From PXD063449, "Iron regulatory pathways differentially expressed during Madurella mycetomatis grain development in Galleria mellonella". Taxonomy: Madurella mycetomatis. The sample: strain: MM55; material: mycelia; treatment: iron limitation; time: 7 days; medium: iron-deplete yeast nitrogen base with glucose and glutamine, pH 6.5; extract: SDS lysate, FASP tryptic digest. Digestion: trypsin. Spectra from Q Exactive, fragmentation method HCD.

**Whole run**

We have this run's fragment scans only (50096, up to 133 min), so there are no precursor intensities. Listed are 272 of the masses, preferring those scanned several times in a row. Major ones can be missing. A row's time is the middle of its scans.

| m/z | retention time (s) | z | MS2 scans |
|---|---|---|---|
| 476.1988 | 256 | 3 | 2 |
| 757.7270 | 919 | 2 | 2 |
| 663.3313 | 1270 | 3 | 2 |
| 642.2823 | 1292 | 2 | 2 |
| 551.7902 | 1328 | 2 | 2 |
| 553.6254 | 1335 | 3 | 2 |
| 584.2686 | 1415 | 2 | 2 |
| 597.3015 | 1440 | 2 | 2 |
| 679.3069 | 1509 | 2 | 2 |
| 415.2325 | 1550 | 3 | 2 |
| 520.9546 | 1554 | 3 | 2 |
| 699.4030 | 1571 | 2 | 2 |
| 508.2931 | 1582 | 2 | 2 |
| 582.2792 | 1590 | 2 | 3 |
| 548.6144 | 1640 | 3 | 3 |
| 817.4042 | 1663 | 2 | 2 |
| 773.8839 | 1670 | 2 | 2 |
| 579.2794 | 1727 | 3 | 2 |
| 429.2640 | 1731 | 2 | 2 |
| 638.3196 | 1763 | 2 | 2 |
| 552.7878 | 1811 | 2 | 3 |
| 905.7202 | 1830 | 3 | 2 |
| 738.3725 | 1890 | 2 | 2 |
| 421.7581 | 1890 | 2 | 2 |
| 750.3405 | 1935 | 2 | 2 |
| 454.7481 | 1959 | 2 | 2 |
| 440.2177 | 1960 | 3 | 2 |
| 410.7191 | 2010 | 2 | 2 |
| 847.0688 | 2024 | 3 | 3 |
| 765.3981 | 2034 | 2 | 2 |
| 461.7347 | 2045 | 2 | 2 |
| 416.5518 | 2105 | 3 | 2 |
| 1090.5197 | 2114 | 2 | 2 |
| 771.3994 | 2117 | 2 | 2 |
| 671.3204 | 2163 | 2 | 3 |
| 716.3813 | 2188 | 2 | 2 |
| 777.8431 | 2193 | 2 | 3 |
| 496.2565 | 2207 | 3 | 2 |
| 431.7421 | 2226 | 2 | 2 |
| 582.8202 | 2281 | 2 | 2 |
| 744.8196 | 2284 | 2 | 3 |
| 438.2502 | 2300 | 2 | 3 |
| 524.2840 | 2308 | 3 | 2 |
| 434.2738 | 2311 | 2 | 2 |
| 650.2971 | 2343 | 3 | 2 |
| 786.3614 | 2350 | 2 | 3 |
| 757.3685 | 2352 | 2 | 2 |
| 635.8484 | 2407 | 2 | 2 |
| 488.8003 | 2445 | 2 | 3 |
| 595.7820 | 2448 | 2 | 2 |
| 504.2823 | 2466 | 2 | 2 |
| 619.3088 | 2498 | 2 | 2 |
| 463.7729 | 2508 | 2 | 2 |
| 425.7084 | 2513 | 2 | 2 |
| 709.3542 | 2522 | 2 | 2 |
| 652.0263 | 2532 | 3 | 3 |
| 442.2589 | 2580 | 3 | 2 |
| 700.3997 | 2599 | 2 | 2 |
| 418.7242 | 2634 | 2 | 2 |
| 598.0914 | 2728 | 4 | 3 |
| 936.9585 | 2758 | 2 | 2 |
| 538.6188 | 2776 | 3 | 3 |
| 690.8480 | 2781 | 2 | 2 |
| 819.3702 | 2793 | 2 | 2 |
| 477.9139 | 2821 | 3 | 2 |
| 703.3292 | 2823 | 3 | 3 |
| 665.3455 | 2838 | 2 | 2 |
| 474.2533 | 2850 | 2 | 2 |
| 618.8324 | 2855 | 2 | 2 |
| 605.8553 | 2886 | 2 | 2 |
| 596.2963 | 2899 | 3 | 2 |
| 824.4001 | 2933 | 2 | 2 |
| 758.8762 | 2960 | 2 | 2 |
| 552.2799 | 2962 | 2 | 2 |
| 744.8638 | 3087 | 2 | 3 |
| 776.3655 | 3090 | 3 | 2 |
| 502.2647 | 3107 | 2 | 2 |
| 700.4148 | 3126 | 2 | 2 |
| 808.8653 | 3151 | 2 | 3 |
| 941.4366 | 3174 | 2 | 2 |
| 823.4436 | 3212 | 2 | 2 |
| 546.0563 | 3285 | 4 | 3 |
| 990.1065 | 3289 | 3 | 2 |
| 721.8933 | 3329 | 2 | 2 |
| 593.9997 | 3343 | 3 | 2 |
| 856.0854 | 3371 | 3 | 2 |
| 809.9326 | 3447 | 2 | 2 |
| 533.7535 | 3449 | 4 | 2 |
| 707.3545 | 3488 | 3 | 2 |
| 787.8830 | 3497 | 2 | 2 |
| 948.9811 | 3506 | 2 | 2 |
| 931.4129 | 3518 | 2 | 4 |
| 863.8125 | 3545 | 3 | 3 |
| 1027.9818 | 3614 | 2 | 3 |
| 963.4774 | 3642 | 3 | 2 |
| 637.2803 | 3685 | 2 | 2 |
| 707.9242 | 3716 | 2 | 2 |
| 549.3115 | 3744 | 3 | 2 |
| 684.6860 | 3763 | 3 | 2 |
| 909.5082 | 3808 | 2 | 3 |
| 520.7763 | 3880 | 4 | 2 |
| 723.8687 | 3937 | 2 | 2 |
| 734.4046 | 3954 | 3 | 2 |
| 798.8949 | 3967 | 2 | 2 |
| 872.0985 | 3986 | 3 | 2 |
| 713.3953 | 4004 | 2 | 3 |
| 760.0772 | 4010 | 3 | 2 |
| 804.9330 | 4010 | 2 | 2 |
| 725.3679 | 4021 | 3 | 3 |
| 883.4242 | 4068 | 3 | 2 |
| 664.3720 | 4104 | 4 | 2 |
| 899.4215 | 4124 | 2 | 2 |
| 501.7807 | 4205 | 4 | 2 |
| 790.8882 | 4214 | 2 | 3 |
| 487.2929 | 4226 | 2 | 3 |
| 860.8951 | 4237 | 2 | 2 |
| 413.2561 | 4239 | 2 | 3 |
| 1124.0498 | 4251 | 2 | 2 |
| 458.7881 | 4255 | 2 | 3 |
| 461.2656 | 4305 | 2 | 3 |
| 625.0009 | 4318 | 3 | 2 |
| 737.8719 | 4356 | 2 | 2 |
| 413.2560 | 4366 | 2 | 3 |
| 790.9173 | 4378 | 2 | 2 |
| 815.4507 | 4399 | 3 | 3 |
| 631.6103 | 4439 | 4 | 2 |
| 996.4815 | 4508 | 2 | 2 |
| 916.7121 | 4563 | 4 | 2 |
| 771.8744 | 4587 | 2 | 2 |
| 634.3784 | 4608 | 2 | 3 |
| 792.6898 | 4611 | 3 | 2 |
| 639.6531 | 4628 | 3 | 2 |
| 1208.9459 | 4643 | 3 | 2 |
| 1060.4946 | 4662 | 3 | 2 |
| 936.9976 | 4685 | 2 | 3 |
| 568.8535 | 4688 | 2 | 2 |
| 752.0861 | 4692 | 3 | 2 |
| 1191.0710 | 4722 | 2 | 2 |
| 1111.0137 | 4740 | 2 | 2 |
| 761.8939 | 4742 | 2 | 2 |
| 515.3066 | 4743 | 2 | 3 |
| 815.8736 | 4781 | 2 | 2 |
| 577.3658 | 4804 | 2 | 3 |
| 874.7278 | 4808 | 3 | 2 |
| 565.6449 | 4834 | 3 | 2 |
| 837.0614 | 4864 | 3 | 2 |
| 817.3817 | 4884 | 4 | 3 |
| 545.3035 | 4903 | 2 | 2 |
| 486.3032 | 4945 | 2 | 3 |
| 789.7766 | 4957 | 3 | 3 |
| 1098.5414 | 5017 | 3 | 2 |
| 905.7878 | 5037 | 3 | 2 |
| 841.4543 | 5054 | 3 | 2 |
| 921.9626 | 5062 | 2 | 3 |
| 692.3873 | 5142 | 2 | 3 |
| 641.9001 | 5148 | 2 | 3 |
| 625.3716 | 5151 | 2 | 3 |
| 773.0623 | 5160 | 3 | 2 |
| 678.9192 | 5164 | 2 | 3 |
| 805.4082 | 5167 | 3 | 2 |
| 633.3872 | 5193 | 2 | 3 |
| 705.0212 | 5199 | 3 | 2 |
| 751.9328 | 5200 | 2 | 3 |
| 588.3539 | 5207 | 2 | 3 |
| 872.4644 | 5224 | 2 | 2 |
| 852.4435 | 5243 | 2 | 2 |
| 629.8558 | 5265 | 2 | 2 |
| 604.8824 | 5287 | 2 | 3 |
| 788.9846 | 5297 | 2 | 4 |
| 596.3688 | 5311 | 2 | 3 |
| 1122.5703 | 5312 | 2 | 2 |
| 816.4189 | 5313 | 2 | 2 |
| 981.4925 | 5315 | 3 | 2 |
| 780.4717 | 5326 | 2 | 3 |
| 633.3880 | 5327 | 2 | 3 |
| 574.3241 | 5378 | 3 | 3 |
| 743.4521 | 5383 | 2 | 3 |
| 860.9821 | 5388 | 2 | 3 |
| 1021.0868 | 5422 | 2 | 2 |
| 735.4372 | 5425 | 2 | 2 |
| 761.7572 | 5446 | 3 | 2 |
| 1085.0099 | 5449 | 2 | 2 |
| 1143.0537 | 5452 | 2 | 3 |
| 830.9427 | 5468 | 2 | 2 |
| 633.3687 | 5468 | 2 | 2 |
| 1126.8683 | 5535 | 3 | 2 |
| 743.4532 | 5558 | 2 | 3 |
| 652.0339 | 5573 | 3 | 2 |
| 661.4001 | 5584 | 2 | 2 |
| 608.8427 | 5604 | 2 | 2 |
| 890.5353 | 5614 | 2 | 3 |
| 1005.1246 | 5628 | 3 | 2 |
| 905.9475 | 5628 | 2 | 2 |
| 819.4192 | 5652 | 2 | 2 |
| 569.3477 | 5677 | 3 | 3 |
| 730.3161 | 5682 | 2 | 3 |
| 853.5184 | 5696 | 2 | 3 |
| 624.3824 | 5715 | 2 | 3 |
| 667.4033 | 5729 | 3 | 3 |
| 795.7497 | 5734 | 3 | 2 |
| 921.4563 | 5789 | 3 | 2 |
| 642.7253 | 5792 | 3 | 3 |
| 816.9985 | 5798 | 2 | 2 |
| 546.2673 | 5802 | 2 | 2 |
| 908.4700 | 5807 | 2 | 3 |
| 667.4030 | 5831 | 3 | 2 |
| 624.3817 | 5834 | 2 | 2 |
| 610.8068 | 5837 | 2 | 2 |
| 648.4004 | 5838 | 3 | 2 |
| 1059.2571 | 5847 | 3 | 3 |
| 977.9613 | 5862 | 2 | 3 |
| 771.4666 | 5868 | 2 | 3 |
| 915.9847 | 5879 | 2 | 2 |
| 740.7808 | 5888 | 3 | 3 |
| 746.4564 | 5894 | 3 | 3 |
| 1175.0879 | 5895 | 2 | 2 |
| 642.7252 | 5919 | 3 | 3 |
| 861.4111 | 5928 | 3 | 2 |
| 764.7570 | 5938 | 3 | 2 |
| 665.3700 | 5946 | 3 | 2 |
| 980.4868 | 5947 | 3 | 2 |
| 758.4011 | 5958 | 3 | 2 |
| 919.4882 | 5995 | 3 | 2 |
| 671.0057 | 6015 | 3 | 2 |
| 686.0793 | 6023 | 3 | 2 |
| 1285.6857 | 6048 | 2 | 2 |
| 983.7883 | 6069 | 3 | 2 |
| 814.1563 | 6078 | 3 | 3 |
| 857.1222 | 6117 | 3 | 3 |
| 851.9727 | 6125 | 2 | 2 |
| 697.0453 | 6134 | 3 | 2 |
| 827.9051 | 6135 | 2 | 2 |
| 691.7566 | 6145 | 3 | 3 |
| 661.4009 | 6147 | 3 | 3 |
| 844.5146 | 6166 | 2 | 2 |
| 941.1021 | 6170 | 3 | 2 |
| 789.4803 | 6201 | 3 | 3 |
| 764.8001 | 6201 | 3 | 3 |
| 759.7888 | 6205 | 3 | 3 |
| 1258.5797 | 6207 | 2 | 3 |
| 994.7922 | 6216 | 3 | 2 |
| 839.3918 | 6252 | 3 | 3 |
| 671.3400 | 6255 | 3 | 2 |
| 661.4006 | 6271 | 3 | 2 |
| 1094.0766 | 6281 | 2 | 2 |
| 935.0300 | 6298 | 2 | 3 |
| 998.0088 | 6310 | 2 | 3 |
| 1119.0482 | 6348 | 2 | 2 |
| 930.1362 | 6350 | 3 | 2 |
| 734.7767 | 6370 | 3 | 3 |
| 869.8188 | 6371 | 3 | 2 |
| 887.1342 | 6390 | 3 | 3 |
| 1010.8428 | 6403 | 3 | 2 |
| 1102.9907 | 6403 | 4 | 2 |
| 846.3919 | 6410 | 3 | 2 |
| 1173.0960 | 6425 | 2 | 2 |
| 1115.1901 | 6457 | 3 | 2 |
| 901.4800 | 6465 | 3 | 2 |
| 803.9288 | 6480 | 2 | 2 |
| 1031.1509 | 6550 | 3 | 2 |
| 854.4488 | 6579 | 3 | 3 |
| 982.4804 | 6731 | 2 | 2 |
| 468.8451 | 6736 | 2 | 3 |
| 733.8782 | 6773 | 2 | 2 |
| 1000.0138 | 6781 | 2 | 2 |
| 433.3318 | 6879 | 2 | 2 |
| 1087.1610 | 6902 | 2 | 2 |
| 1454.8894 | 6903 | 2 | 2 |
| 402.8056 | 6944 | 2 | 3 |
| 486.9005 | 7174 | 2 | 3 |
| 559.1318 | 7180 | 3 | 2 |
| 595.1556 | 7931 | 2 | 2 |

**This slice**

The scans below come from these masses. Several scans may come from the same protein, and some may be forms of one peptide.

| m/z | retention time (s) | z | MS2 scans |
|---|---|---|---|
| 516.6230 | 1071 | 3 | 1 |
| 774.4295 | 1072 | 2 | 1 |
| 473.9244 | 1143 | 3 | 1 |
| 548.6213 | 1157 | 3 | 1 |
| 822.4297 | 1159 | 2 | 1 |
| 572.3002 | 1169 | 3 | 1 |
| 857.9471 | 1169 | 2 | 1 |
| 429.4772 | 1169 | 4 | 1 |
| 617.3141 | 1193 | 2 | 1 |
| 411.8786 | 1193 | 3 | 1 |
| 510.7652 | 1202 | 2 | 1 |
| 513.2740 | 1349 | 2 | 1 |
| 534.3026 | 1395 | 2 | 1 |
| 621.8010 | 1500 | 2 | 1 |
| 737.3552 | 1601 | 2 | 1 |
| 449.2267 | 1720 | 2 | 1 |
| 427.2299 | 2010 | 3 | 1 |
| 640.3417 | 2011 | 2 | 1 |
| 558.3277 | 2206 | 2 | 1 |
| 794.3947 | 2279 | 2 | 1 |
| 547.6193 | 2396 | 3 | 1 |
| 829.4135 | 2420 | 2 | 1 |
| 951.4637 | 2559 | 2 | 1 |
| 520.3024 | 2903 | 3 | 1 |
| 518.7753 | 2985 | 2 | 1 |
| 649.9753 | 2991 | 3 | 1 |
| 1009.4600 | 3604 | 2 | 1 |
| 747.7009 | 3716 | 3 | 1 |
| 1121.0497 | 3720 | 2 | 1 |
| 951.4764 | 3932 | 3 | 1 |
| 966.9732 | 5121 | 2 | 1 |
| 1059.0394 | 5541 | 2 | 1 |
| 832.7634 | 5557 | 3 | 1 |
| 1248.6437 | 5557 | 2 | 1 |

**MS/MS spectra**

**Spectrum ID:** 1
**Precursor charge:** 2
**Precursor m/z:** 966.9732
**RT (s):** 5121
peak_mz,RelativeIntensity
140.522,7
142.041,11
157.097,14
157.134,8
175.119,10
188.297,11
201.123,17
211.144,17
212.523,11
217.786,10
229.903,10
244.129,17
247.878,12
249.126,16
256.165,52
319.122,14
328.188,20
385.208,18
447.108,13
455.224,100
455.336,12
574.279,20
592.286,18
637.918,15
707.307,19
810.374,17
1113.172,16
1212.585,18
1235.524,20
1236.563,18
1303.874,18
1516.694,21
Match: GVVLDLTNWLDDHPGGPQ
Posterior probability: 90%
Fragment assignments:
m/z 244.129: y2+
m/z 455.224: y5+
m/z 592.286: y6+
m/z 707.307: y7+
m/z 157.097: b2+
m/z 256.165: b3+
m/z 328.188: int(VLD)

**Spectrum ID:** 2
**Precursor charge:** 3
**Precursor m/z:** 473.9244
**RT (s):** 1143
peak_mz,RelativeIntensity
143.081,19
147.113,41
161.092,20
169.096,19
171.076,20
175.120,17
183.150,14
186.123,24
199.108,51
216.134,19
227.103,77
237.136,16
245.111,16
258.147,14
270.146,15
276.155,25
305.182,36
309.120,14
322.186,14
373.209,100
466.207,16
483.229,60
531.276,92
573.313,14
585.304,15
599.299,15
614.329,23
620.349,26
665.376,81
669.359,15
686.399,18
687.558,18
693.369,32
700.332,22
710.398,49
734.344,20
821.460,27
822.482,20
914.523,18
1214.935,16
Match: [-17.0265]-QSQRPLKPEPEK
Posterior probability: 99%
Fragment assignments:
m/z 147.113: y1+
m/z 276.155: y2+
m/z 373.209: y3+
m/z 599.299: y5+
m/z 483.229: b4+
m/z 693.369: b6+
m/z 821.460: b7+
m/z 258.147: y2-H2O+
m/z 822.482: y7-H2O+
m/z 309.120: b3-H2O+
m/z 466.207: b4-NH3+
m/z 171.076: a2+
m/z 665.376: a6+

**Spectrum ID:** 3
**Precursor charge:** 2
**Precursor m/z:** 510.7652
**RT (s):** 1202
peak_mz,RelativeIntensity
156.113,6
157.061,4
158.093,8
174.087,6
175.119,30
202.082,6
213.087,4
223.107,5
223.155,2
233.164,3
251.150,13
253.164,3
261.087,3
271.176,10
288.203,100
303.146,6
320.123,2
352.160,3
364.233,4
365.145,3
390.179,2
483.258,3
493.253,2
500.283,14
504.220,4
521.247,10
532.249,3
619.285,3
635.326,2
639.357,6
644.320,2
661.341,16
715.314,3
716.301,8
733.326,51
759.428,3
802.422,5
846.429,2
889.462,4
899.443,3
Match: NSYRPDLR
Posterior probability: 99%
Fragment assignments:
m/z 175.119: y1+
m/z 288.203: y2+
m/z 500.283: y4+
m/z 202.082: b2+
m/z 365.145: b3+
m/z 521.247: b4+
m/z 733.326: b6+
m/z 158.093: y1-NH3+
m/z 271.176: y2-NH3+
m/z 483.258: y4-NH3+
m/z 639.357: y5-NH3+
m/z 802.422: y6-NH3+
m/z 504.220: b4-NH3+
m/z 715.314: b6-H2O+
m/z 716.301: b6-NH3+
m/z 174.087: a2+
m/z 493.253: a4+
m/z 213.087: int(PD)
m/z 532.249: int(YRPD)

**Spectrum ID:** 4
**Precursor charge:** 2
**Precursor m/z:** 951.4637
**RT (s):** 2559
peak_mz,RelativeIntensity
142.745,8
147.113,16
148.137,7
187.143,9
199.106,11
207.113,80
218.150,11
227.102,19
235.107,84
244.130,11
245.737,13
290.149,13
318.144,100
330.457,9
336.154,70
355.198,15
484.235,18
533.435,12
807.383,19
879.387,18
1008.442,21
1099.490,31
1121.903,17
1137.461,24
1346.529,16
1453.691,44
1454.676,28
Match: SFTIPEKEYTMEEVAK
Posterior probability: 90%
Fragment assignments:
m/z 147.113: y1+
m/z 218.150: y2+
m/z 807.383: y7+
m/z 1099.490: y9+
m/z 1453.691: y12+
m/z 235.107: b2+
m/z 336.154: b3+
m/z 318.144: b3-H2O+
m/z 207.113: a2+
m/z 199.106: int(PE-CO)
m/z 227.102: int(PE)
m/z 355.198: int(PEK)
m/z 484.235: int(PEKE)

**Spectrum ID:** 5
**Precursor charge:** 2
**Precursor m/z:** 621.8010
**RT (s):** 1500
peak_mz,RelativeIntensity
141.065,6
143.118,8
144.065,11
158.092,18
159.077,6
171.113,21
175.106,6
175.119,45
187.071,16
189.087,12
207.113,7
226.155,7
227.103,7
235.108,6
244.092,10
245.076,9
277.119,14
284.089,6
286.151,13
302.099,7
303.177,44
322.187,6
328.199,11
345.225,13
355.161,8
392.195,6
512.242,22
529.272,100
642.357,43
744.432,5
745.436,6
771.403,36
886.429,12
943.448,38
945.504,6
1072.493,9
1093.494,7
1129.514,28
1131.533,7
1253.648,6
Match: LGEGDELPEQR
Posterior probability: 99%
Fragment assignments:
m/z 175.119: y1+
m/z 303.177: y2+
m/z 529.272: y4+
m/z 642.357: y5+
m/z 771.403: y6+
m/z 886.429: y7+
m/z 943.448: y8+
m/z 1072.493: y9+
m/z 1129.514: y10+
m/z 171.113: b2+
m/z 158.092: y1-NH3+
m/z 286.151: y2-NH3+
m/z 512.242: y4-NH3+
m/z 143.118: a2+
m/z 159.077: int(GE-CO)
m/z 187.071: int(GE)
m/z 227.103: int(PE)
m/z 244.092: int(GEG)
m/z 245.076: int(DE)
m/z 284.089: int(EGD-H2O)
m/z 302.099: int(EGD)
m/z 355.161: int(PEQ)

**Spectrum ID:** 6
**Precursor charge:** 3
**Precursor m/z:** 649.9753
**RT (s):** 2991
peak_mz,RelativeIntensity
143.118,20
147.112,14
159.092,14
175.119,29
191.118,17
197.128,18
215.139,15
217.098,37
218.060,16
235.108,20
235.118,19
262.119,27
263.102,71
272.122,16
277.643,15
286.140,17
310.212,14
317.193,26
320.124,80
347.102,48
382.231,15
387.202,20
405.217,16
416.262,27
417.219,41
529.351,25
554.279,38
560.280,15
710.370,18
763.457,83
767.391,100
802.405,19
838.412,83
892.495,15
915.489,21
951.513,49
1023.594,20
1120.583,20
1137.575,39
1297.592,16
Match: FDGLFAC[+57.0215]GELAGGVHGANR
Posterior probability: 99%
Fragment assignments:
m/z 175.119: y1+
m/z 417.219: y4+
m/z 554.279: y5+
m/z 277.643: y5++
m/z 710.370: y7+
m/z 767.391: y8+
m/z 951.513: y10+
m/z 1137.575: y12+
m/z 263.102: b2+
m/z 320.124: b3+
m/z 560.280: y12-H2O++
m/z 235.108: a2+
m/z 218.060: int(C[+57.0215]G)
m/z 286.140: int(DGL)
m/z 347.102: int(C[+57.0215]GE)

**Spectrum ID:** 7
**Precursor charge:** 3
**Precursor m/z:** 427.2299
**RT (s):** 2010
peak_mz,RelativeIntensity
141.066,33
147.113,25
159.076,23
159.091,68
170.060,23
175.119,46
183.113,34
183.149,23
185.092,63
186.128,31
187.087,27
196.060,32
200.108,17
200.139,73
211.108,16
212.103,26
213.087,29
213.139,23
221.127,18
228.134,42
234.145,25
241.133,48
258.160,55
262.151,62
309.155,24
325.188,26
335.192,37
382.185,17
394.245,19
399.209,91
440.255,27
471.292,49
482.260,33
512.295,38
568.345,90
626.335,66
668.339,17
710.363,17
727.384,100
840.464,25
Match: DPLNLTNLHSR
Posterior probability: 99%
Fragment assignments:
m/z 175.119: y1+
m/z 262.151: y2+
m/z 399.209: y3+
m/z 200.108: y3++
m/z 512.295: y4+
m/z 626.335: y5+
m/z 727.384: y6+
m/z 840.464: y7+
m/z 213.087: b2+
m/z 382.185: y3-NH3+
m/z 710.363: y6-NH3+
m/z 185.092: a2+
m/z 325.188: int(PLN)

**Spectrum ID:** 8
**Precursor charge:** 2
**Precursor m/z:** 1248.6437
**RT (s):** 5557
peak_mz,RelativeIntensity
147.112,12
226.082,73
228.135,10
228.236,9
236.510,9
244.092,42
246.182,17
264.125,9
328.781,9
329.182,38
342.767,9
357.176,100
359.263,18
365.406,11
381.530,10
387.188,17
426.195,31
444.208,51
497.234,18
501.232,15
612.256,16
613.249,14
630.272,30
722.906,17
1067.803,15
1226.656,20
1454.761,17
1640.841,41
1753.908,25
Match: [+42.0106]-SNLSADLLWEVSRPYNSYLVK
Posterior probability: 99%
Fragment assignments:
m/z 147.112: y1+
m/z 246.182: y2+
m/z 359.263: y3+
m/z 1226.656: y10+
m/z 1454.761: y12+
m/z 1640.841: y13+
m/z 244.092: b2+
m/z 357.176: b3+
m/z 444.208: b4+
m/z 630.272: b6+
m/z 226.082: b2-H2O+
m/z 426.195: b4-H2O+
m/z 497.234: b5-H2O+
m/z 612.256: b6-H2O+
m/z 613.249: b6-NH3+
m/z 329.182: a3+
m/z 228.135: int(NL)
m/z 387.188: int(LSAD)

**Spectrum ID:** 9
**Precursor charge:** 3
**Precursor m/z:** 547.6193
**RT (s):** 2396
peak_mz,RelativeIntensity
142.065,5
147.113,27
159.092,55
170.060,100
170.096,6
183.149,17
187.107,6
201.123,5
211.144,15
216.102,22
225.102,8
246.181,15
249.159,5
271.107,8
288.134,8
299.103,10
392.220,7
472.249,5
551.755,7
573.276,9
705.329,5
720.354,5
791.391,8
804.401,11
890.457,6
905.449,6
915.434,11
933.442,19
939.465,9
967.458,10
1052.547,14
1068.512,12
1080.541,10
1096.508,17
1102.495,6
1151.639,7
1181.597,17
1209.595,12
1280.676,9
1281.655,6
Match: WEVSRPYNSYLVK
Posterior probability: 60%
Could also be: another sequence or form (prob. 40%)
Fragment assignments:
m/z 147.113: y1+
m/z 246.181: y2+
m/z 1102.495: b9-NH3+
m/z 551.755: b9-NH3++
m/z 288.134: a2+
m/z 472.249: int(EVSR)
m/z 159.092: W immonium

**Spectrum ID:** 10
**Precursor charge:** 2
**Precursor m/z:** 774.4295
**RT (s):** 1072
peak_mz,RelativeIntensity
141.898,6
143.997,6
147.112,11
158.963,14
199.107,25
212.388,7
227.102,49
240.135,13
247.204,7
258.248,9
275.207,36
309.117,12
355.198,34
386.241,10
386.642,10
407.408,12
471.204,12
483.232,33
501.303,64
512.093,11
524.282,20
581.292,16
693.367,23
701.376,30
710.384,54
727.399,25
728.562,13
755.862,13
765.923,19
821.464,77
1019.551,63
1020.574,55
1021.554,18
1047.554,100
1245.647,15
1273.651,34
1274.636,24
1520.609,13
Against scan 2, the neutral mass is about 128.09 Da heavier. Recurring here: scan 2's b4+, b6+, b7+ and y1+. Moved by the same mass: scan 2's y3+ to 501.303 (y4+ here), y5+ to 727.399 (y6+ here).
Match: [-17.0265]-QSQRPLKPEPEKK
Posterior probability: 99%
Fragment assignments:
m/z 147.112: y1+
m/z 275.207: y2+
m/z 501.303: y4+
m/z 727.399: y6+
m/z 483.232: b4+
m/z 693.367: b6+
m/z 821.464: b7+
m/z 1047.554: b9+
m/z 524.282: b9++
m/z 1273.651: b11+
m/z 701.376: b12++
m/z 386.241: y3-H2O+
m/z 355.198: y6-H2O++
m/z 309.117: b3-H2O+
m/z 765.923: parent-NH3++
m/z 199.107: int(PE-CO)
m/z 227.102: int(PE)
m/z 581.292: int(PEPEK)

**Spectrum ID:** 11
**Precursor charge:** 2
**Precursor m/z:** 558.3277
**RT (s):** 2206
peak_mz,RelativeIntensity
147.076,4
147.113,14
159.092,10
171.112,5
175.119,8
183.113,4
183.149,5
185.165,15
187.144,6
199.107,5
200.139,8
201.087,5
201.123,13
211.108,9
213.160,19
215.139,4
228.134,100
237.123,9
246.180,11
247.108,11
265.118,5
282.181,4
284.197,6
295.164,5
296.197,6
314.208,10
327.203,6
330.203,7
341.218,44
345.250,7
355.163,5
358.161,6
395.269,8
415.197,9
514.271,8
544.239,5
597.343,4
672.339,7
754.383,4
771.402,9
Match: KEDLWVVVK
Posterior probability: 99%
Fragment assignments:
m/z 147.113: y1+
m/z 246.180: y2+
m/z 345.250: y3+
m/z 672.339: b5+
m/z 771.402: b6+
m/z 355.163: b3-H2O+
m/z 754.383: b6-NH3+
m/z 159.092: W immonium

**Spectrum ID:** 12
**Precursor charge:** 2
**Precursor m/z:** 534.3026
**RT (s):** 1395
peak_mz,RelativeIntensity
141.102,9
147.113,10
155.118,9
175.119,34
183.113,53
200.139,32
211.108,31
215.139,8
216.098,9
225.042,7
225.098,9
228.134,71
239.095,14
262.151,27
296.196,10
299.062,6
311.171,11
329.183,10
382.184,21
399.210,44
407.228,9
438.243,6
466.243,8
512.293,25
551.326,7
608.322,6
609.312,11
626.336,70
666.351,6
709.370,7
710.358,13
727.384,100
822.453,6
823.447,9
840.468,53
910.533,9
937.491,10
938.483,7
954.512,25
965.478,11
Against scan 7, this peptide measures about 212.08 Da lighter. Recurring here: that scan's y1+, y2+, y3+, y4+, y5+, y6+ and y7+.
Match: LNLTNLHSR
Posterior probability: 99%
Fragment assignments:
m/z 175.119: y1+
m/z 262.151: y2+
m/z 399.210: y3+
m/z 512.293: y4+
m/z 626.336: y5+
m/z 727.384: y6+
m/z 840.468: y7+
m/z 954.512: y8+
m/z 228.134: b2+
m/z 382.184: y3-NH3+
m/z 608.322: y5-H2O+
m/z 609.312: y5-NH3+
m/z 709.370: y6-H2O+
m/z 710.358: y6-NH3+
m/z 822.453: y7-H2O+
m/z 823.447: y7-NH3+
m/z 937.491: y8-NH3+
m/z 211.108: b2-NH3+
m/z 438.243: b8-H2O++
m/z 200.139: a2+
m/z 215.139: int(LT)
m/z 216.098: int(TN)
m/z 225.098: int(HS)
m/z 311.171: int(NLT-H2O)
m/z 329.183: int(NLT)
m/z 466.243: int(TNLH)

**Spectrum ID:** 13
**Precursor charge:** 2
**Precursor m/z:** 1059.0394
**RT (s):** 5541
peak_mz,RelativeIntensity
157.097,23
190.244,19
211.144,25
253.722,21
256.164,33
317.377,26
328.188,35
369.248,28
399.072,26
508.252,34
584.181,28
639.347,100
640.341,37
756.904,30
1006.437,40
Compared with scan 1, this peptide measures about 184.13 Da heavier. The peaks in common include scan 1's b2+ and b3+. Moved by the same mass: that scan's y5+ to 639.347 (y7+ here).
Match: GVVLDLTNWLDDHPGGPQAL
Posterior probability: 60%
Could also be: another sequence or form (prob. 40%)
Fragment assignments:
m/z 639.347: y7+
m/z 157.097: b2+
m/z 256.164: b3+
m/z 369.248: b4+
m/z 328.188: int(VLD)
m/z 508.252: int(PGGPQA)

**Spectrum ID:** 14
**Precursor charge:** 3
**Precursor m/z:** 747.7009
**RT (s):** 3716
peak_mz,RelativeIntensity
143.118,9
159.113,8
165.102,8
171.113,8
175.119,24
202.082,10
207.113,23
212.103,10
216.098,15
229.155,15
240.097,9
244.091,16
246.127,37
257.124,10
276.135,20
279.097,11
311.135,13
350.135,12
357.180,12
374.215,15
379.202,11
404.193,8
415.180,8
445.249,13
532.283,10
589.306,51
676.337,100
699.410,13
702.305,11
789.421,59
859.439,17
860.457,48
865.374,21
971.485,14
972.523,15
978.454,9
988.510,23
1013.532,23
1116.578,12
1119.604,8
Match: VAGDSASNYLFQQALSGSAGAAR
Posterior probability: 99%
Fragment assignments:
m/z 175.119: y1+
m/z 374.215: y4+
m/z 445.249: y5+
m/z 532.283: y6+
m/z 589.306: y7+
m/z 676.337: y8+
m/z 789.421: y9+
m/z 860.457: y10+
m/z 988.510: y11+
m/z 1116.578: y12+
m/z 171.113: b2+
m/z 702.305: b8+
m/z 865.374: b9+
m/z 978.454: b10+
m/z 971.485: y11-NH3+
m/z 143.118: a2+
m/z 202.082: int(SN)
m/z 216.098: int(GSA)
m/z 244.091: int(AGD)
m/z 257.124: int(QQ)
m/z 276.135: int(FQ)
m/z 404.193: int(FQQ)

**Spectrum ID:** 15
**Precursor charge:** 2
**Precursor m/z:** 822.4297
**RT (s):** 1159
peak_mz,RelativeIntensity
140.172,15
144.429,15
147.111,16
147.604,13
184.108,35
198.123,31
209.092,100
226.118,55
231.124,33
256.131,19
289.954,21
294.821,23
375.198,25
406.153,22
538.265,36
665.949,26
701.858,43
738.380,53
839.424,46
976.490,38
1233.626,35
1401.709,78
Match: NKPASGLHTVTYGGNK
Posterior probability: 99%
Fragment assignments:
m/z 147.111: y1+
m/z 375.198: y4+
m/z 538.265: y5+
m/z 738.380: y7+
m/z 839.424: y8+
m/z 976.490: y9+
m/z 1233.626: y12+
m/z 1401.709: y14+
m/z 226.118: b2-NH3+
m/z 256.131: int(PAS)

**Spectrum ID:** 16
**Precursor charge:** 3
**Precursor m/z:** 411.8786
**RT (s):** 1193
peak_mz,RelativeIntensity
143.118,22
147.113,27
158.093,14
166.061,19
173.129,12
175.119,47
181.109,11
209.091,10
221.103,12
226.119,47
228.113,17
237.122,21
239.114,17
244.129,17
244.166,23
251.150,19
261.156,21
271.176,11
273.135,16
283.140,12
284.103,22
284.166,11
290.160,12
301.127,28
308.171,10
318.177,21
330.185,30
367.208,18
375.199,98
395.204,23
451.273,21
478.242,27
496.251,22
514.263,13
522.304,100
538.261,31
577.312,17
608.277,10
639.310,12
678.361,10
Relative to scan 15, the neutral mass is about 410.23 Da lighter. Recurring here: scan 15's y1+, y4+ and y5+.
Match: SGLHTVTYGGNK
Posterior probability: 99%
Fragment assignments:
m/z 147.113: y1+
m/z 261.156: y2+
m/z 318.177: y3+
m/z 375.199: y4+
m/z 538.261: y5+
m/z 639.310: y6+
m/z 395.204: b4+
m/z 496.251: b5+
m/z 244.129: y2-NH3+
m/z 478.242: b5-H2O+
m/z 577.312: b6-H2O+
m/z 678.361: b7-H2O+
m/z 367.208: a4+
m/z 308.171: int(GLH)

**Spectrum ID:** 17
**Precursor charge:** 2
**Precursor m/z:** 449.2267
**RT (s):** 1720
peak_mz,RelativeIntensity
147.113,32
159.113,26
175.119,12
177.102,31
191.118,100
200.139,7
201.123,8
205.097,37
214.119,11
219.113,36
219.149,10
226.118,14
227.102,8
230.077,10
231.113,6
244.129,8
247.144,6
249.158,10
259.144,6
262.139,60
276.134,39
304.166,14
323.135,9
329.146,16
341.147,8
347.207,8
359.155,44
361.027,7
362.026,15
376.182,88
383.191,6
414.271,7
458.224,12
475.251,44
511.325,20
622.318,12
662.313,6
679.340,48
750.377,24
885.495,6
Match: FAGFVNDK
Posterior probability: 99%
Fragment assignments:
m/z 147.113: y1+
m/z 262.139: y2+
m/z 376.182: y3+
m/z 475.251: y4+
m/z 622.318: y5+
m/z 679.340: y6+
m/z 750.377: y7+
m/z 219.113: b2+
m/z 276.134: b3+
m/z 244.129: y2-H2O+
m/z 359.155: y3-NH3+
m/z 458.224: y4-NH3+
m/z 662.313: y6-NH3+
m/z 191.118: a2+
m/z 177.102: int(GF-CO)
m/z 205.097: int(GF)
m/z 214.119: int(VN)
m/z 219.149: int(FV-CO)
m/z 230.077: int(ND)
m/z 247.144: int(FV)
m/z 304.166: int(GFV)
m/z 329.146: int(VND)

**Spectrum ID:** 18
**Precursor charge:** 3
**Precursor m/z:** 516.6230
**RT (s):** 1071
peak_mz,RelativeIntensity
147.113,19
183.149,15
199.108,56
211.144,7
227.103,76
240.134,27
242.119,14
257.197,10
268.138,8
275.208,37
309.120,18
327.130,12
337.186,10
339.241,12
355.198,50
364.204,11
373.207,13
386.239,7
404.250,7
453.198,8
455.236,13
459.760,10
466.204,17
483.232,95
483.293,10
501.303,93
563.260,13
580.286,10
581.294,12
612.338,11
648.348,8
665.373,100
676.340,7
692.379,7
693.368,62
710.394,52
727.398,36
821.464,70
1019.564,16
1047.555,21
The same neutral mass as scan 10, in a different charge state and at about the same time. The peaks in common include scan 10's b4+, b6+, b7+, b9+, y1+, y2+, y4+ and y6+.
Match: [-17.0265]-QSQRPLKPEPEKK
Posterior probability: 99%
Fragment assignments:
m/z 147.113: y1+
m/z 275.208: y2+
m/z 404.250: y3+
m/z 501.303: y4+
m/z 727.398: y6+
m/z 364.204: y6++
m/z 327.130: b3+
m/z 483.232: b4+
m/z 242.119: b4++
m/z 580.286: b5+
m/z 693.368: b6+
m/z 821.464: b7+
m/z 459.760: b8++
m/z 1047.555: b9+
m/z 257.197: y2-H2O+
m/z 386.239: y3-H2O+
m/z 483.293: y4-H2O+
m/z 612.338: y5-H2O+
m/z 355.198: y6-H2O++
m/z 309.120: b3-H2O+
m/z 466.204: b4-NH3+
m/z 563.260: b5-NH3+
m/z 676.340: b6-NH3+
m/z 692.379: b12-H2O++
m/z 455.236: a4+
m/z 665.373: a6+
m/z 1019.564: a9+
m/z 183.149: int(PL-CO)
m/z 199.108: int(PE-CO)
m/z 211.144: int(PL)
m/z 227.103: int(PE)
m/z 339.241: int(PLK)
m/z 453.198: int(PEPE)
m/z 581.294: int(PEPEK)

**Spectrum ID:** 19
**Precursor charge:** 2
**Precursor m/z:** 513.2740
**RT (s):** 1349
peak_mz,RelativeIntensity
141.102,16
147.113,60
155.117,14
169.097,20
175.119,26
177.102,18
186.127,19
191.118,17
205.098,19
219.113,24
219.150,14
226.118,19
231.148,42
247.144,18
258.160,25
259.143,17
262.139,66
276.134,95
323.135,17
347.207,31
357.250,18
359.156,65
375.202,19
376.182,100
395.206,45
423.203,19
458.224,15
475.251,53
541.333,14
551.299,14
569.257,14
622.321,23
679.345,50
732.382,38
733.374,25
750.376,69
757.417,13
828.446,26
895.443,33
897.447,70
Against scan 17, the neutral mass is about 128.09 Da heavier. Recurring here: scan 17's y1+, y2+, y3+, y4+, y5+, y6+ and y7+. Shifted by that mass: scan 17's b2+ to 347.207 (b3+ here).
Match: KFAGFVNDK
Posterior probability: 99%
Fragment assignments:
m/z 147.113: y1+
m/z 262.139: y2+
m/z 376.182: y3+
m/z 475.251: y4+
m/z 622.321: y5+
m/z 679.345: y6+
m/z 750.376: y7+
m/z 897.447: y8+
m/z 347.207: b3+
m/z 551.299: b5+
m/z 359.156: y3-NH3+
m/z 458.224: y4-NH3+
m/z 258.160: b2-H2O+
m/z 259.143: b2-NH3+
m/z 177.102: int(GF-CO)
m/z 191.118: int(FA-CO)
m/z 205.098: int(GF)
m/z 219.113: int(FA)
m/z 219.150: int(FV-CO)
m/z 247.144: int(FV)
m/z 276.134: int(FAG)
m/z 375.202: int(AGFV)
m/z 423.203: int(FAGF)

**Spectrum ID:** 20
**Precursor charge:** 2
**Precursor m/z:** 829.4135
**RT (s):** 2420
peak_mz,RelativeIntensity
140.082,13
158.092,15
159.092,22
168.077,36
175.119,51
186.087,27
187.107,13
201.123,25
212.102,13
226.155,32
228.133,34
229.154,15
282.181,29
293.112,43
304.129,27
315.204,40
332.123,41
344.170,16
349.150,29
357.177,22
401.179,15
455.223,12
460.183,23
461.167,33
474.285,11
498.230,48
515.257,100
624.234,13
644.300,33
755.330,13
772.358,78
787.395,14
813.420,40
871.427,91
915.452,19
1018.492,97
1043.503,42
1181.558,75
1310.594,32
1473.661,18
Match: ISVEWGAGAGNTEAPKA
Posterior probability: 85%
Could also be: another sequence or form (prob. 15%)
Fragment assignments:
m/z 315.204: y3+
m/z 787.395: y8+
m/z 915.452: y10+
m/z 1043.503: y12+
m/z 201.123: b2+
m/z 871.427: b9+
m/z 282.181: b3-H2O+
m/z 186.087: int(GAG)
m/z 159.092: W immonium

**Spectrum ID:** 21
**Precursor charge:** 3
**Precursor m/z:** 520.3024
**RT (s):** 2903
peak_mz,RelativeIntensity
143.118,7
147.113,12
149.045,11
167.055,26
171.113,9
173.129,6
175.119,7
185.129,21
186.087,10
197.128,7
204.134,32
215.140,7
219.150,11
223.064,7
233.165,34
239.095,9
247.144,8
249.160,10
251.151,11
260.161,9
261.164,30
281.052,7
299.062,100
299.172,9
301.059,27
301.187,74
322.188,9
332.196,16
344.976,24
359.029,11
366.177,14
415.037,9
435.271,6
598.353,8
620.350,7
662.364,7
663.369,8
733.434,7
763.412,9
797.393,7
Match: LGQIALHIDPSIPGK
Posterior probability: 99%
Fragment assignments:
m/z 147.113: y1+
m/z 204.134: y2+
m/z 301.187: y3+
m/z 598.353: y6+
m/z 171.113: b2+
m/z 299.172: b3+
m/z 733.434: b7+
m/z 143.118: a2+
m/z 322.188: int(ALH)
m/z 366.177: int(HID)
m/z 435.271: int(IALH)

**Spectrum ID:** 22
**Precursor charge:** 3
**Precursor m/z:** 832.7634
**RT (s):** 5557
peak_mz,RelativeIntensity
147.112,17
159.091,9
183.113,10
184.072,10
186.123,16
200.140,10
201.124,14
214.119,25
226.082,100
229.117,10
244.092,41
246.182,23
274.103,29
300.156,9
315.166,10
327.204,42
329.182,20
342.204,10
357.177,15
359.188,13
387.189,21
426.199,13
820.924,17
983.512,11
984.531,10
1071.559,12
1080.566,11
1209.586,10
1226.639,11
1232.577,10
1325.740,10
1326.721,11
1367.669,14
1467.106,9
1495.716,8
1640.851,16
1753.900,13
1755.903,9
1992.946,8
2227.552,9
Same neutral mass as scan 8, at another charge and at about the same time. The peaks in common include scan 8's b2+, b3+, y1+, y2+, y10+ and y13+.
Match: [+42.0106]-SNLSADLLWEVSRPYNSYLVK
Posterior probability: 90%
Fragment assignments:
m/z 147.112: y1+
m/z 246.182: y2+
m/z 983.512: y8+
m/z 1226.639: y10+
m/z 1325.740: y11+
m/z 1640.851: y13+
m/z 820.924: y13++
m/z 1753.900: y14+
m/z 244.092: b2+
m/z 357.177: b3+
m/z 226.082: b2-H2O+
m/z 426.199: b4-H2O+
m/z 1755.903: b15-H2O+
m/z 329.182: a3+
m/z 183.113: int(LS-H2O)
m/z 201.124: int(LS)
m/z 229.117: int(DL)
m/z 274.103: int(SAD)
m/z 300.156: int(ADL)
m/z 315.166: int(NLS)
m/z 342.204: int(DLL)
m/z 387.189: int(LSAD)
m/z 159.091: W immonium

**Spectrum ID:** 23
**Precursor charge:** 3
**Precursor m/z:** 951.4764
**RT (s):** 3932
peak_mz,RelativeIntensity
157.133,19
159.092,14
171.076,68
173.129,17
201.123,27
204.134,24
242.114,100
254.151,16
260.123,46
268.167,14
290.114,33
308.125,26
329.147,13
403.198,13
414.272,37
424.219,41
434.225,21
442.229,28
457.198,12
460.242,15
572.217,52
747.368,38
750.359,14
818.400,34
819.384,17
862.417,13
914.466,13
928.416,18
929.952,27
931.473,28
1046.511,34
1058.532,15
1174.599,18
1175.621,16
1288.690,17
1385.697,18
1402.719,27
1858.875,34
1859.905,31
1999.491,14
Match: no peptide assigned

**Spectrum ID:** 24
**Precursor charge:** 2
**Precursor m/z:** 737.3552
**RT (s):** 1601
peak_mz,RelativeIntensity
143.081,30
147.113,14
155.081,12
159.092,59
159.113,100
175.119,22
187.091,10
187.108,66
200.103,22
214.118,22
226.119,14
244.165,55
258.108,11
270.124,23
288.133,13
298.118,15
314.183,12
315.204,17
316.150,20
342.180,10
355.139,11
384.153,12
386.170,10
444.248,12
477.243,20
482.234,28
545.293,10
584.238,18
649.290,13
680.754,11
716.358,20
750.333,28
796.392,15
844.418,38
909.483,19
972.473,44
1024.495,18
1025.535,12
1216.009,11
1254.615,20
Match: SVEWGAGAGNTEAPK
Posterior probability: 99%
Fragment assignments:
m/z 147.113: y1+
m/z 244.165: y2+
m/z 315.204: y3+
m/z 444.248: y4+
m/z 545.293: y5+
m/z 716.358: y7+
m/z 844.418: y9+
m/z 972.473: y11+
m/z 187.108: b2+
m/z 316.150: b3+
m/z 159.113: a2+
m/z 200.103: int(AGA)
m/z 159.092: W immonium

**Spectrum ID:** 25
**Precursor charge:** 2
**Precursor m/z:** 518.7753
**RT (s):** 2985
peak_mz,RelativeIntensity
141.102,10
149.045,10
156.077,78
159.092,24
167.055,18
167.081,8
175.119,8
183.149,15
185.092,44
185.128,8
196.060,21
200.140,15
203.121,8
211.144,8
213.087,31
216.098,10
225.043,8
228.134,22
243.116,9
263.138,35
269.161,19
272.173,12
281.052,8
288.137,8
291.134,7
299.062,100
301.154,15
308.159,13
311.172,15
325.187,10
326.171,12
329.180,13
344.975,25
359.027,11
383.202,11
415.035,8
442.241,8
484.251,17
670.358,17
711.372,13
Compared with scan 7, the neutral mass is about 243.13 Da lighter. The peaks in common include scan 7's b2+. Moved by the same mass: that scan's y3+ to 156.077 (y1+ here), y4+ to 269.161 (y2+ here), y5+ to 383.202 (y3+ here), y6+ to 484.251 (y4+ here).
Match: DPLNLTNLH
Posterior probability: 99%
Fragment assignments:
m/z 156.077: y1+
m/z 269.161: y2+
m/z 383.202: y3+
m/z 484.251: y4+
m/z 711.372: y6+
m/z 213.087: b2+
m/z 326.171: b3+
m/z 308.159: b3-H2O+
m/z 185.092: a2+
m/z 311.172: int(NLT-H2O)
m/z 325.187: int(PLN)
m/z 329.180: int(NLT)

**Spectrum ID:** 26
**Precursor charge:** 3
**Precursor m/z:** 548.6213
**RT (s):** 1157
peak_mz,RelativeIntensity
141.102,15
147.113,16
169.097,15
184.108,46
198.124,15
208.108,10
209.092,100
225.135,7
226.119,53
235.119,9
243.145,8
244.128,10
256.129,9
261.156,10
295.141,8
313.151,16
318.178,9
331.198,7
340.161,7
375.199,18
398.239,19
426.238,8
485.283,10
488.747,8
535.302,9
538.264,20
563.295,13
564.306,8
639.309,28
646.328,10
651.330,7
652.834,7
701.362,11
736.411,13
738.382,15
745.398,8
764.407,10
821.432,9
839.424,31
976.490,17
Same neutral mass as scan 15, in a different charge state and at about the same time. The peaks in common include scan 15's y1+, y4+, y5+, y7+, y8+ and y9+.
Match: NKPASGLHTVTYGGNK
Posterior probability: 99%
Fragment assignments:
m/z 147.113: y1+
m/z 261.156: y2+
m/z 318.178: y3+
m/z 375.199: y4+
m/z 538.264: y5+
m/z 639.309: y6+
m/z 738.382: y7+
m/z 839.424: y8+
m/z 976.490: y9+
m/z 488.747: y9++
m/z 652.834: y13++
m/z 701.362: y14++
m/z 243.145: b2+
m/z 244.128: y2-NH3+
m/z 225.135: b2-H2O+
m/z 226.119: b2-NH3+
m/z 141.102: int(PA-CO)
m/z 169.097: int(PA)
m/z 256.129: int(PAS)
m/z 313.151: int(PASG)
m/z 426.238: int(PASGL)
m/z 563.295: int(PASGLH)

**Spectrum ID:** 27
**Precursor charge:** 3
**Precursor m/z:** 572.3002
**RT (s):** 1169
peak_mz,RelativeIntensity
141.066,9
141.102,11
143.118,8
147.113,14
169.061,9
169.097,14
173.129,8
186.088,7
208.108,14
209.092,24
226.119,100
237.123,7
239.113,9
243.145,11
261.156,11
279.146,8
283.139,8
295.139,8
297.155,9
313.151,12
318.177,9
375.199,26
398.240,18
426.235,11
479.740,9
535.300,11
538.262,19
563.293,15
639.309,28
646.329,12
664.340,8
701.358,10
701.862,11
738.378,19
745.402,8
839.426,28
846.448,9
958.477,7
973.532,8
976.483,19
Relative to scan 15, this peptide measures about 71.03 Da heavier. The peaks in common include scan 15's y1+, y4+, y5+, y7+, y8+ and y9+.
Match: ANKPASGLHTVTYGGNK
Posterior probability: 99%
Fragment assignments:
m/z 147.113: y1+
m/z 261.156: y2+
m/z 318.177: y3+
m/z 375.199: y4+
m/z 538.262: y5+
m/z 639.309: y6+
m/z 738.378: y7+
m/z 839.426: y8+
m/z 976.483: y9+
m/z 701.358: y14++
m/z 186.088: b2+
m/z 243.145: y2-H2O+
m/z 958.477: y9-H2O+
m/z 479.740: y9-H2O++
m/z 169.061: b2-NH3+
m/z 297.155: b3-NH3+
m/z 313.151: int(PASG)
m/z 426.235: int(PASGL)
m/z 563.293: int(PASGLH)
m/z 701.862: y14++ 13C

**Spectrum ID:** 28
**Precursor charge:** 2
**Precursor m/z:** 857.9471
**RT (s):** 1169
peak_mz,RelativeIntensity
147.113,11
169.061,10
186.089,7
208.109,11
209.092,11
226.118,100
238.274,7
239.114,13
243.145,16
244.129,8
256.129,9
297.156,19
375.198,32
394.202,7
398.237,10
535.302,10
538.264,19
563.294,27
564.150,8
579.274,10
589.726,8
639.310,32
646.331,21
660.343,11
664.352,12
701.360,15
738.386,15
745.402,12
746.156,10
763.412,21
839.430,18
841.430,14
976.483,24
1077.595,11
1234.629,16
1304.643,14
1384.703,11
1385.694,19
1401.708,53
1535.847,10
The same neutral mass as scan 27, at another charge and at about the same time. Shared peaks include that scan's y1+, y4+, y5+, y6+, y7+, y8+, y9+ and y14++.
Match: ANKPASGLHTVTYGGNK
Posterior probability: 99%
Fragment assignments:
m/z 147.113: y1+
m/z 375.198: y4+
m/z 538.264: y5+
m/z 639.310: y6+
m/z 738.386: y7+
m/z 839.430: y8+
m/z 976.483: y9+
m/z 1304.643: y13+
m/z 1401.708: y14+
m/z 701.360: y14++
m/z 186.089: b2+
m/z 243.145: y2-H2O+
m/z 244.129: y2-NH3+
m/z 1384.703: y14-NH3+
m/z 169.061: b2-NH3+
m/z 297.156: b3-NH3+
m/z 394.202: b4-NH3+
m/z 239.114: int(HT)
m/z 256.129: int(PAS)
m/z 563.294: int(PASGLH)

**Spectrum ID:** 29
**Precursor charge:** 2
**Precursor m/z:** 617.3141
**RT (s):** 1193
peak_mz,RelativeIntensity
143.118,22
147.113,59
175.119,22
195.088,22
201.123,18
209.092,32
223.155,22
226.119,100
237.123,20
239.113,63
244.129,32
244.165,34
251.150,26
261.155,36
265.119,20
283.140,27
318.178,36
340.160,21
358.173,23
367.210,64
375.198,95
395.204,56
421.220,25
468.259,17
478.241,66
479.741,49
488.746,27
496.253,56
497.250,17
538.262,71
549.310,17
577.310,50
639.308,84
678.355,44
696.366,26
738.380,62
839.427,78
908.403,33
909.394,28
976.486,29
Same neutral mass as scan 16, at another charge and at about the same time. Recurring here: scan 16's b4+, b5+, y1+, y2+, y3+, y4+, y5+ and y6+.
Match: SGLHTVTYGGNK
Posterior probability: 99%
Fragment assignments:
m/z 147.113: y1+
m/z 261.155: y2+
m/z 318.178: y3+
m/z 375.198: y4+
m/z 538.262: y5+
m/z 639.308: y6+
m/z 738.380: y7+
m/z 839.427: y8+
m/z 976.486: y9+
m/z 488.746: y9++
m/z 395.204: b4+
m/z 496.253: b5+
m/z 696.366: b7+
m/z 244.129: y2-NH3+
m/z 358.173: y4-NH3+
m/z 479.741: y9-H2O++
m/z 478.241: b5-H2O+
m/z 577.310: b6-H2O+
m/z 678.355: b7-H2O+
m/z 367.210: a4+
m/z 468.259: a5+
m/z 201.123: int(TV)
m/z 223.155: int(LH-CO)
m/z 237.123: int(TY-CO)
m/z 239.113: int(HT)
m/z 251.150: int(LH)
m/z 265.119: int(TY)

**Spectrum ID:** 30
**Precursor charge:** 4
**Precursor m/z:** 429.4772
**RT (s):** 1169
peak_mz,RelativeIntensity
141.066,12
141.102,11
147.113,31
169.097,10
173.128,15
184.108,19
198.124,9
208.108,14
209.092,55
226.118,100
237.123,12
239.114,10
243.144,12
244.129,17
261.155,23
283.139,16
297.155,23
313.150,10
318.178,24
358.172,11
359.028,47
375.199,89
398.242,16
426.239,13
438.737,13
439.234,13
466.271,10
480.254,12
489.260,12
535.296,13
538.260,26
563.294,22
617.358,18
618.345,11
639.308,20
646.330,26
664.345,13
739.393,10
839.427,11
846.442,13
Same neutral mass as scan 28, at another charge and at about the same time. Shared peaks include scan 28's y1+, y4+, y5+, y6+ and y8+.
Match: ANKPASGLHTVTYGGNK
Posterior probability: 99%
Fragment assignments:
m/z 147.113: y1+
m/z 261.155: y2+
m/z 318.178: y3+
m/z 375.199: y4+
m/z 538.260: y5+
m/z 639.308: y6+
m/z 839.427: y8+
m/z 438.737: b9++
m/z 489.260: b10++
m/z 243.144: y2-H2O+
m/z 244.129: y2-NH3+
m/z 358.172: y4-NH3+
m/z 297.155: b3-NH3+
m/z 480.254: b10-H2O++
m/z 313.150: int(PASG)
m/z 563.294: int(PASGLH)

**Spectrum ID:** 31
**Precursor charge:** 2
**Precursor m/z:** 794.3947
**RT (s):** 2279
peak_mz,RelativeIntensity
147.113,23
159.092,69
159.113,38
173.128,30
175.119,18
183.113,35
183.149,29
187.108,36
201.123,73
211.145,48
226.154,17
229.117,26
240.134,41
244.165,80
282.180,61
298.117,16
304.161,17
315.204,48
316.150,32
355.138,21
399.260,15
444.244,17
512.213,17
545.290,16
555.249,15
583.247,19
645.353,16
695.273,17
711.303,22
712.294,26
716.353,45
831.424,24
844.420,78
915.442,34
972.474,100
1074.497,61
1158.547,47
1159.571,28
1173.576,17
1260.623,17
Match: ISVEWGAGAGNTEAPK isolated at M+1
Posterior probability: 99%
Fragment assignments:
m/z 147.113: y1+
m/z 244.165: y2+
m/z 315.204: y3+
m/z 444.244: y4+
m/z 545.290: y5+
m/z 716.353: y7+
m/z 844.420: y9+
m/z 915.442: y10+
m/z 972.474: y11+
m/z 1158.547: y12+
m/z 201.123: b2+
m/z 226.154: y2-H2O+
m/z 183.113: b2-H2O+
m/z 282.180: b3-H2O+
m/z 173.128: a2+
m/z 159.113: int(SV-CO)
m/z 187.108: int(SV)
m/z 229.117: int(VE)
m/z 316.150: int(SVE)
m/z 159.092: W immonium

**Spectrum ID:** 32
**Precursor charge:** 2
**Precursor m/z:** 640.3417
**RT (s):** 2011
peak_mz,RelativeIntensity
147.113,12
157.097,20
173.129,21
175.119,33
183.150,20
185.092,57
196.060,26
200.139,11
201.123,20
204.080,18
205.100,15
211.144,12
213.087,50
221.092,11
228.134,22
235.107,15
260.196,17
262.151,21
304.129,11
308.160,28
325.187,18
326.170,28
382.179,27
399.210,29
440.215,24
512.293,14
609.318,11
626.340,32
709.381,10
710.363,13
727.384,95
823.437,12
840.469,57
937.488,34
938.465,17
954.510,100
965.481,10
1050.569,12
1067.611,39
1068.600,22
The same neutral mass as scan 7, in a different charge state and at about the same time. The peaks in common include scan 7's b2+, y1+, y2+, y3+, y4+, y5+, y6+ and y7+.
Match: DPLNLTNLHSR
Posterior probability: 99%
Fragment assignments:
m/z 175.119: y1+
m/z 262.151: y2+
m/z 399.210: y3+
m/z 512.293: y4+
m/z 626.340: y5+
m/z 727.384: y6+
m/z 840.469: y7+
m/z 954.510: y8+
m/z 213.087: b2+
m/z 326.170: b3+
m/z 440.215: b4+
m/z 382.179: y3-NH3+
m/z 710.363: y6-NH3+
m/z 823.437: y7-NH3+
m/z 937.488: y8-NH3+
m/z 1050.569: y9-NH3+
m/z 308.160: b3-H2O+
m/z 185.092: a2+
m/z 183.150: int(PL-CO)
m/z 200.139: int(LN-CO)
m/z 211.144: int(PL)
m/z 228.134: int(LN)
m/z 325.187: int(PLN)

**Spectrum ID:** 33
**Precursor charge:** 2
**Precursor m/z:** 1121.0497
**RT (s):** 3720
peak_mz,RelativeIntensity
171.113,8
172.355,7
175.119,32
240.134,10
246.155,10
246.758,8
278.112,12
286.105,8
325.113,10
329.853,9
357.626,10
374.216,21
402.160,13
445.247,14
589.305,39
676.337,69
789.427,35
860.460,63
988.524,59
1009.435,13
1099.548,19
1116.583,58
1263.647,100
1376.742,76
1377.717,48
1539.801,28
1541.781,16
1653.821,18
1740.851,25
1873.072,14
The same neutral mass as scan 14, at another charge and at about the same time. The peaks in common include that scan's y4+, y5+, y7+, y8+, y9+, y10+, y11+ and y12+.
Match: VAGDSASNYLFQQALSGSAGAAR
Posterior probability: 99%
Fragment assignments:
m/z 175.119: y1+
m/z 246.155: y2+
m/z 374.216: y4+
m/z 445.247: y5+
m/z 589.305: y7+
m/z 676.337: y8+
m/z 789.427: y9+
m/z 860.460: y10+
m/z 988.524: y11+
m/z 1116.583: y12+
m/z 1263.647: y13+
m/z 1376.742: y14+
m/z 1539.801: y15+
m/z 1653.821: y16+
m/z 1740.851: y17+
m/z 171.113: b2+
m/z 1099.548: y12-NH3+
m/z 278.112: int(NY)

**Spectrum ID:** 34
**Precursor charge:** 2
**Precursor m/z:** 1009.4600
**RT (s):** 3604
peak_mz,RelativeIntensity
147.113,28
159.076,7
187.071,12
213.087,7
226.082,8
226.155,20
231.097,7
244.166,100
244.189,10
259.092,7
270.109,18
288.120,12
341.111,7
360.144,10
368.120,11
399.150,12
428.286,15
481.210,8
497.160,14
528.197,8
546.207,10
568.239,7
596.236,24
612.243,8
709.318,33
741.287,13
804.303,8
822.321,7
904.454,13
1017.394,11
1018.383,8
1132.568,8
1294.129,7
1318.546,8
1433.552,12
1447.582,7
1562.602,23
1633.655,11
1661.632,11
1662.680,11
Match: DATEEFEMLHDDEVIPK
Posterior probability: 99%
Fragment assignments:
m/z 147.113: y1+
m/z 244.166: y2+
m/z 187.071: b2+
m/z 288.120: b3+
m/z 546.207: b5+
m/z 822.321: b7+
m/z 1318.546: b11+
m/z 1433.552: b12+
m/z 1562.602: b13+
m/z 226.155: y2-H2O+
m/z 270.109: b3-H2O+
m/z 399.150: b4-H2O+
m/z 528.197: b5-H2O+
m/z 804.303: b7-H2O+
m/z 159.076: a2+
m/z 213.087: int(TE-H2O)
m/z 231.097: int(TE)
m/z 259.092: int(EE)
m/z 368.120: int(HDD)
m/z 497.160: int(HDDE)

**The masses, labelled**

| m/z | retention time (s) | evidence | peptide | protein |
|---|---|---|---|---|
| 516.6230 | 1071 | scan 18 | [-17.0265]-QSQRPLKPEPEKK | Ribosomal eL28/Mak16 domain-containing protein (A0A175VNZ2) |
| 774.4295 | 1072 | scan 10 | [-17.0265]-QSQRPLKPEPEKK | Ribosomal eL28/Mak16 domain-containing protein (A0A175VNZ2) |
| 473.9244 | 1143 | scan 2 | [-17.0265]-QSQRPLKPEPEK | Ribosomal eL28/Mak16 domain-containing protein (A0A175VNZ2) |
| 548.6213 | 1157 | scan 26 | NKPASGLHTVTYGGNK | Ribosomal eL28/Mak16 domain-containing protein (A0A175VNZ2) |
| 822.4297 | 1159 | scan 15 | NKPASGLHTVTYGGNK | Ribosomal eL28/Mak16 domain-containing protein (A0A175VNZ2) |
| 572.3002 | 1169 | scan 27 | ANKPASGLHTVTYGGNK | Ribosomal eL28/Mak16 domain-containing protein (A0A175VNZ2) |
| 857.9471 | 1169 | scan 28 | ANKPASGLHTVTYGGNK | Ribosomal eL28/Mak16 domain-containing protein (A0A175VNZ2) |
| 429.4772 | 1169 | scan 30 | ANKPASGLHTVTYGGNK | Ribosomal eL28/Mak16 domain-containing protein (A0A175VNZ2) |
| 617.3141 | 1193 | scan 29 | SGLHTVTYGGNK | Ribosomal eL28/Mak16 domain-containing protein (A0A175VNZ2) |
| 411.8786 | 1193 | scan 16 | SGLHTVTYGGNK | Ribosomal eL28/Mak16 domain-containing protein (A0A175VNZ2) |
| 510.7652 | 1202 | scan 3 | NSYRPDLR | Ribosomal eL28/Mak16 domain-containing protein (A0A175VNZ2) |
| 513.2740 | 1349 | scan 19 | KFAGFVNDK | Ribosomal eL28/Mak16 domain-containing protein (A0A175VNZ2) |
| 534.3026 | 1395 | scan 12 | LNLTNLHSR | Ribosomal eL28/Mak16 domain-containing protein (A0A175VNZ2) |
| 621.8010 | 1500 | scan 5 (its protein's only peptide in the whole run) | LGEGDELPEQR | ADP-sugar pyrophosphatase (A0A175W9I8) (rests on one peptide) |
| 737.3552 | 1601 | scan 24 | SVEWGAGAGNTEAPK | fumarate reductase (NADH) (A0A175VVK1) |
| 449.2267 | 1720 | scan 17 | FAGFVNDK | Ribosomal eL28/Mak16 domain-containing protein (A0A175VNZ2) |
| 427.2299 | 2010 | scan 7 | DPLNLTNLHSR | Ribosomal eL28/Mak16 domain-containing protein (A0A175VNZ2) |
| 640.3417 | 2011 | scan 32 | DPLNLTNLHSR | Ribosomal eL28/Mak16 domain-containing protein (A0A175VNZ2) |
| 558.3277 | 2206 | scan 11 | KEDLWVVVK | fumarate reductase (NADH) (A0A175VVK1) |
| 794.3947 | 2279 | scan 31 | ISVEWGAGAGNTEAPK isolated at M+1 | fumarate reductase (NADH) (A0A175VVK1) |
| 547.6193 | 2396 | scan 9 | WEVSRPYNSYLVK (uncertain) | Ribosomal eL28/Mak16 domain-containing protein (A0A175VNZ2), if the peptide is right |
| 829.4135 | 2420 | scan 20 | ISVEWGAGAGNTEAPKA | fumarate reductase (NADH) (A0A175VVK1) |
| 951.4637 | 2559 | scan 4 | SFTIPEKEYTMEEVAK | fumarate reductase (NADH) (A0A175VVK1) |
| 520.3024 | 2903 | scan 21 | LGQIALHIDPSIPGK | fumarate reductase (NADH) (A0A175VVK1) |
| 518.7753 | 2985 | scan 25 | DPLNLTNLH | Ribosomal eL28/Mak16 domain-containing protein (A0A175VNZ2) |
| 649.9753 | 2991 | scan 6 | FDGLFAC[+57.0215]GELAGGVHGANR | fumarate reductase (NADH) (A0A175VVK1) |
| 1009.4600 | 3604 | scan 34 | DATEEFEMLHDDEVIPK | fumarate reductase (NADH) (A0A175VVK1) |
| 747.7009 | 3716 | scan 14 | VAGDSASNYLFQQALSGSAGAAR | fumarate reductase (NADH) (A0A175VVK1) |
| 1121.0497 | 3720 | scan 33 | VAGDSASNYLFQQALSGSAGAAR | fumarate reductase (NADH) (A0A175VVK1) |
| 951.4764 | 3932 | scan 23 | unassigned | - |
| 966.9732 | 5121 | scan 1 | GVVLDLTNWLDDHPGGPQ | fumarate reductase (NADH) (A0A175VVK1) |
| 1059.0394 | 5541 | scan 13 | GVVLDLTNWLDDHPGGPQAL (uncertain) | fumarate reductase (NADH) (A0A175VVK1), if the peptide is right |
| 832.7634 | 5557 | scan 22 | [+42.0106]-SNLSADLLWEVSRPYNSYLVK | Ribosomal eL28/Mak16 domain-containing protein (A0A175VNZ2) |
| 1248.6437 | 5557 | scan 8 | [+42.0106]-SNLSADLLWEVSRPYNSYLVK | Ribosomal eL28/Mak16 domain-containing protein (A0A175VNZ2) |

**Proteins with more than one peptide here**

- Scans 1, 4, 6, 11, 14, 20, 21, 24, 31, 33 and 34: 10 peptides of fumarate reductase (NADH) (MMYC01_206664, A0A175VVK1). These scans cover residues 421-439, 454-508, 530-545, 549-575 and 584-600 of its 619 residues. Scan 13 may belong here too.
- Scans 2, 3, 7, 8, 10, 12, 15, 16, 17, 18, 19, 22, 25, 26, 27, 28, 29, 30 and 32: 12 peptides of Ribosomal eL28/Mak16 domain-containing protein (MMYC01_208763, A0A175VNZ2). These scans cover residues 2-22, 32-51, 73-89, 105-112 and 124-136 of its 150 residues. Scan 9 may belong here too.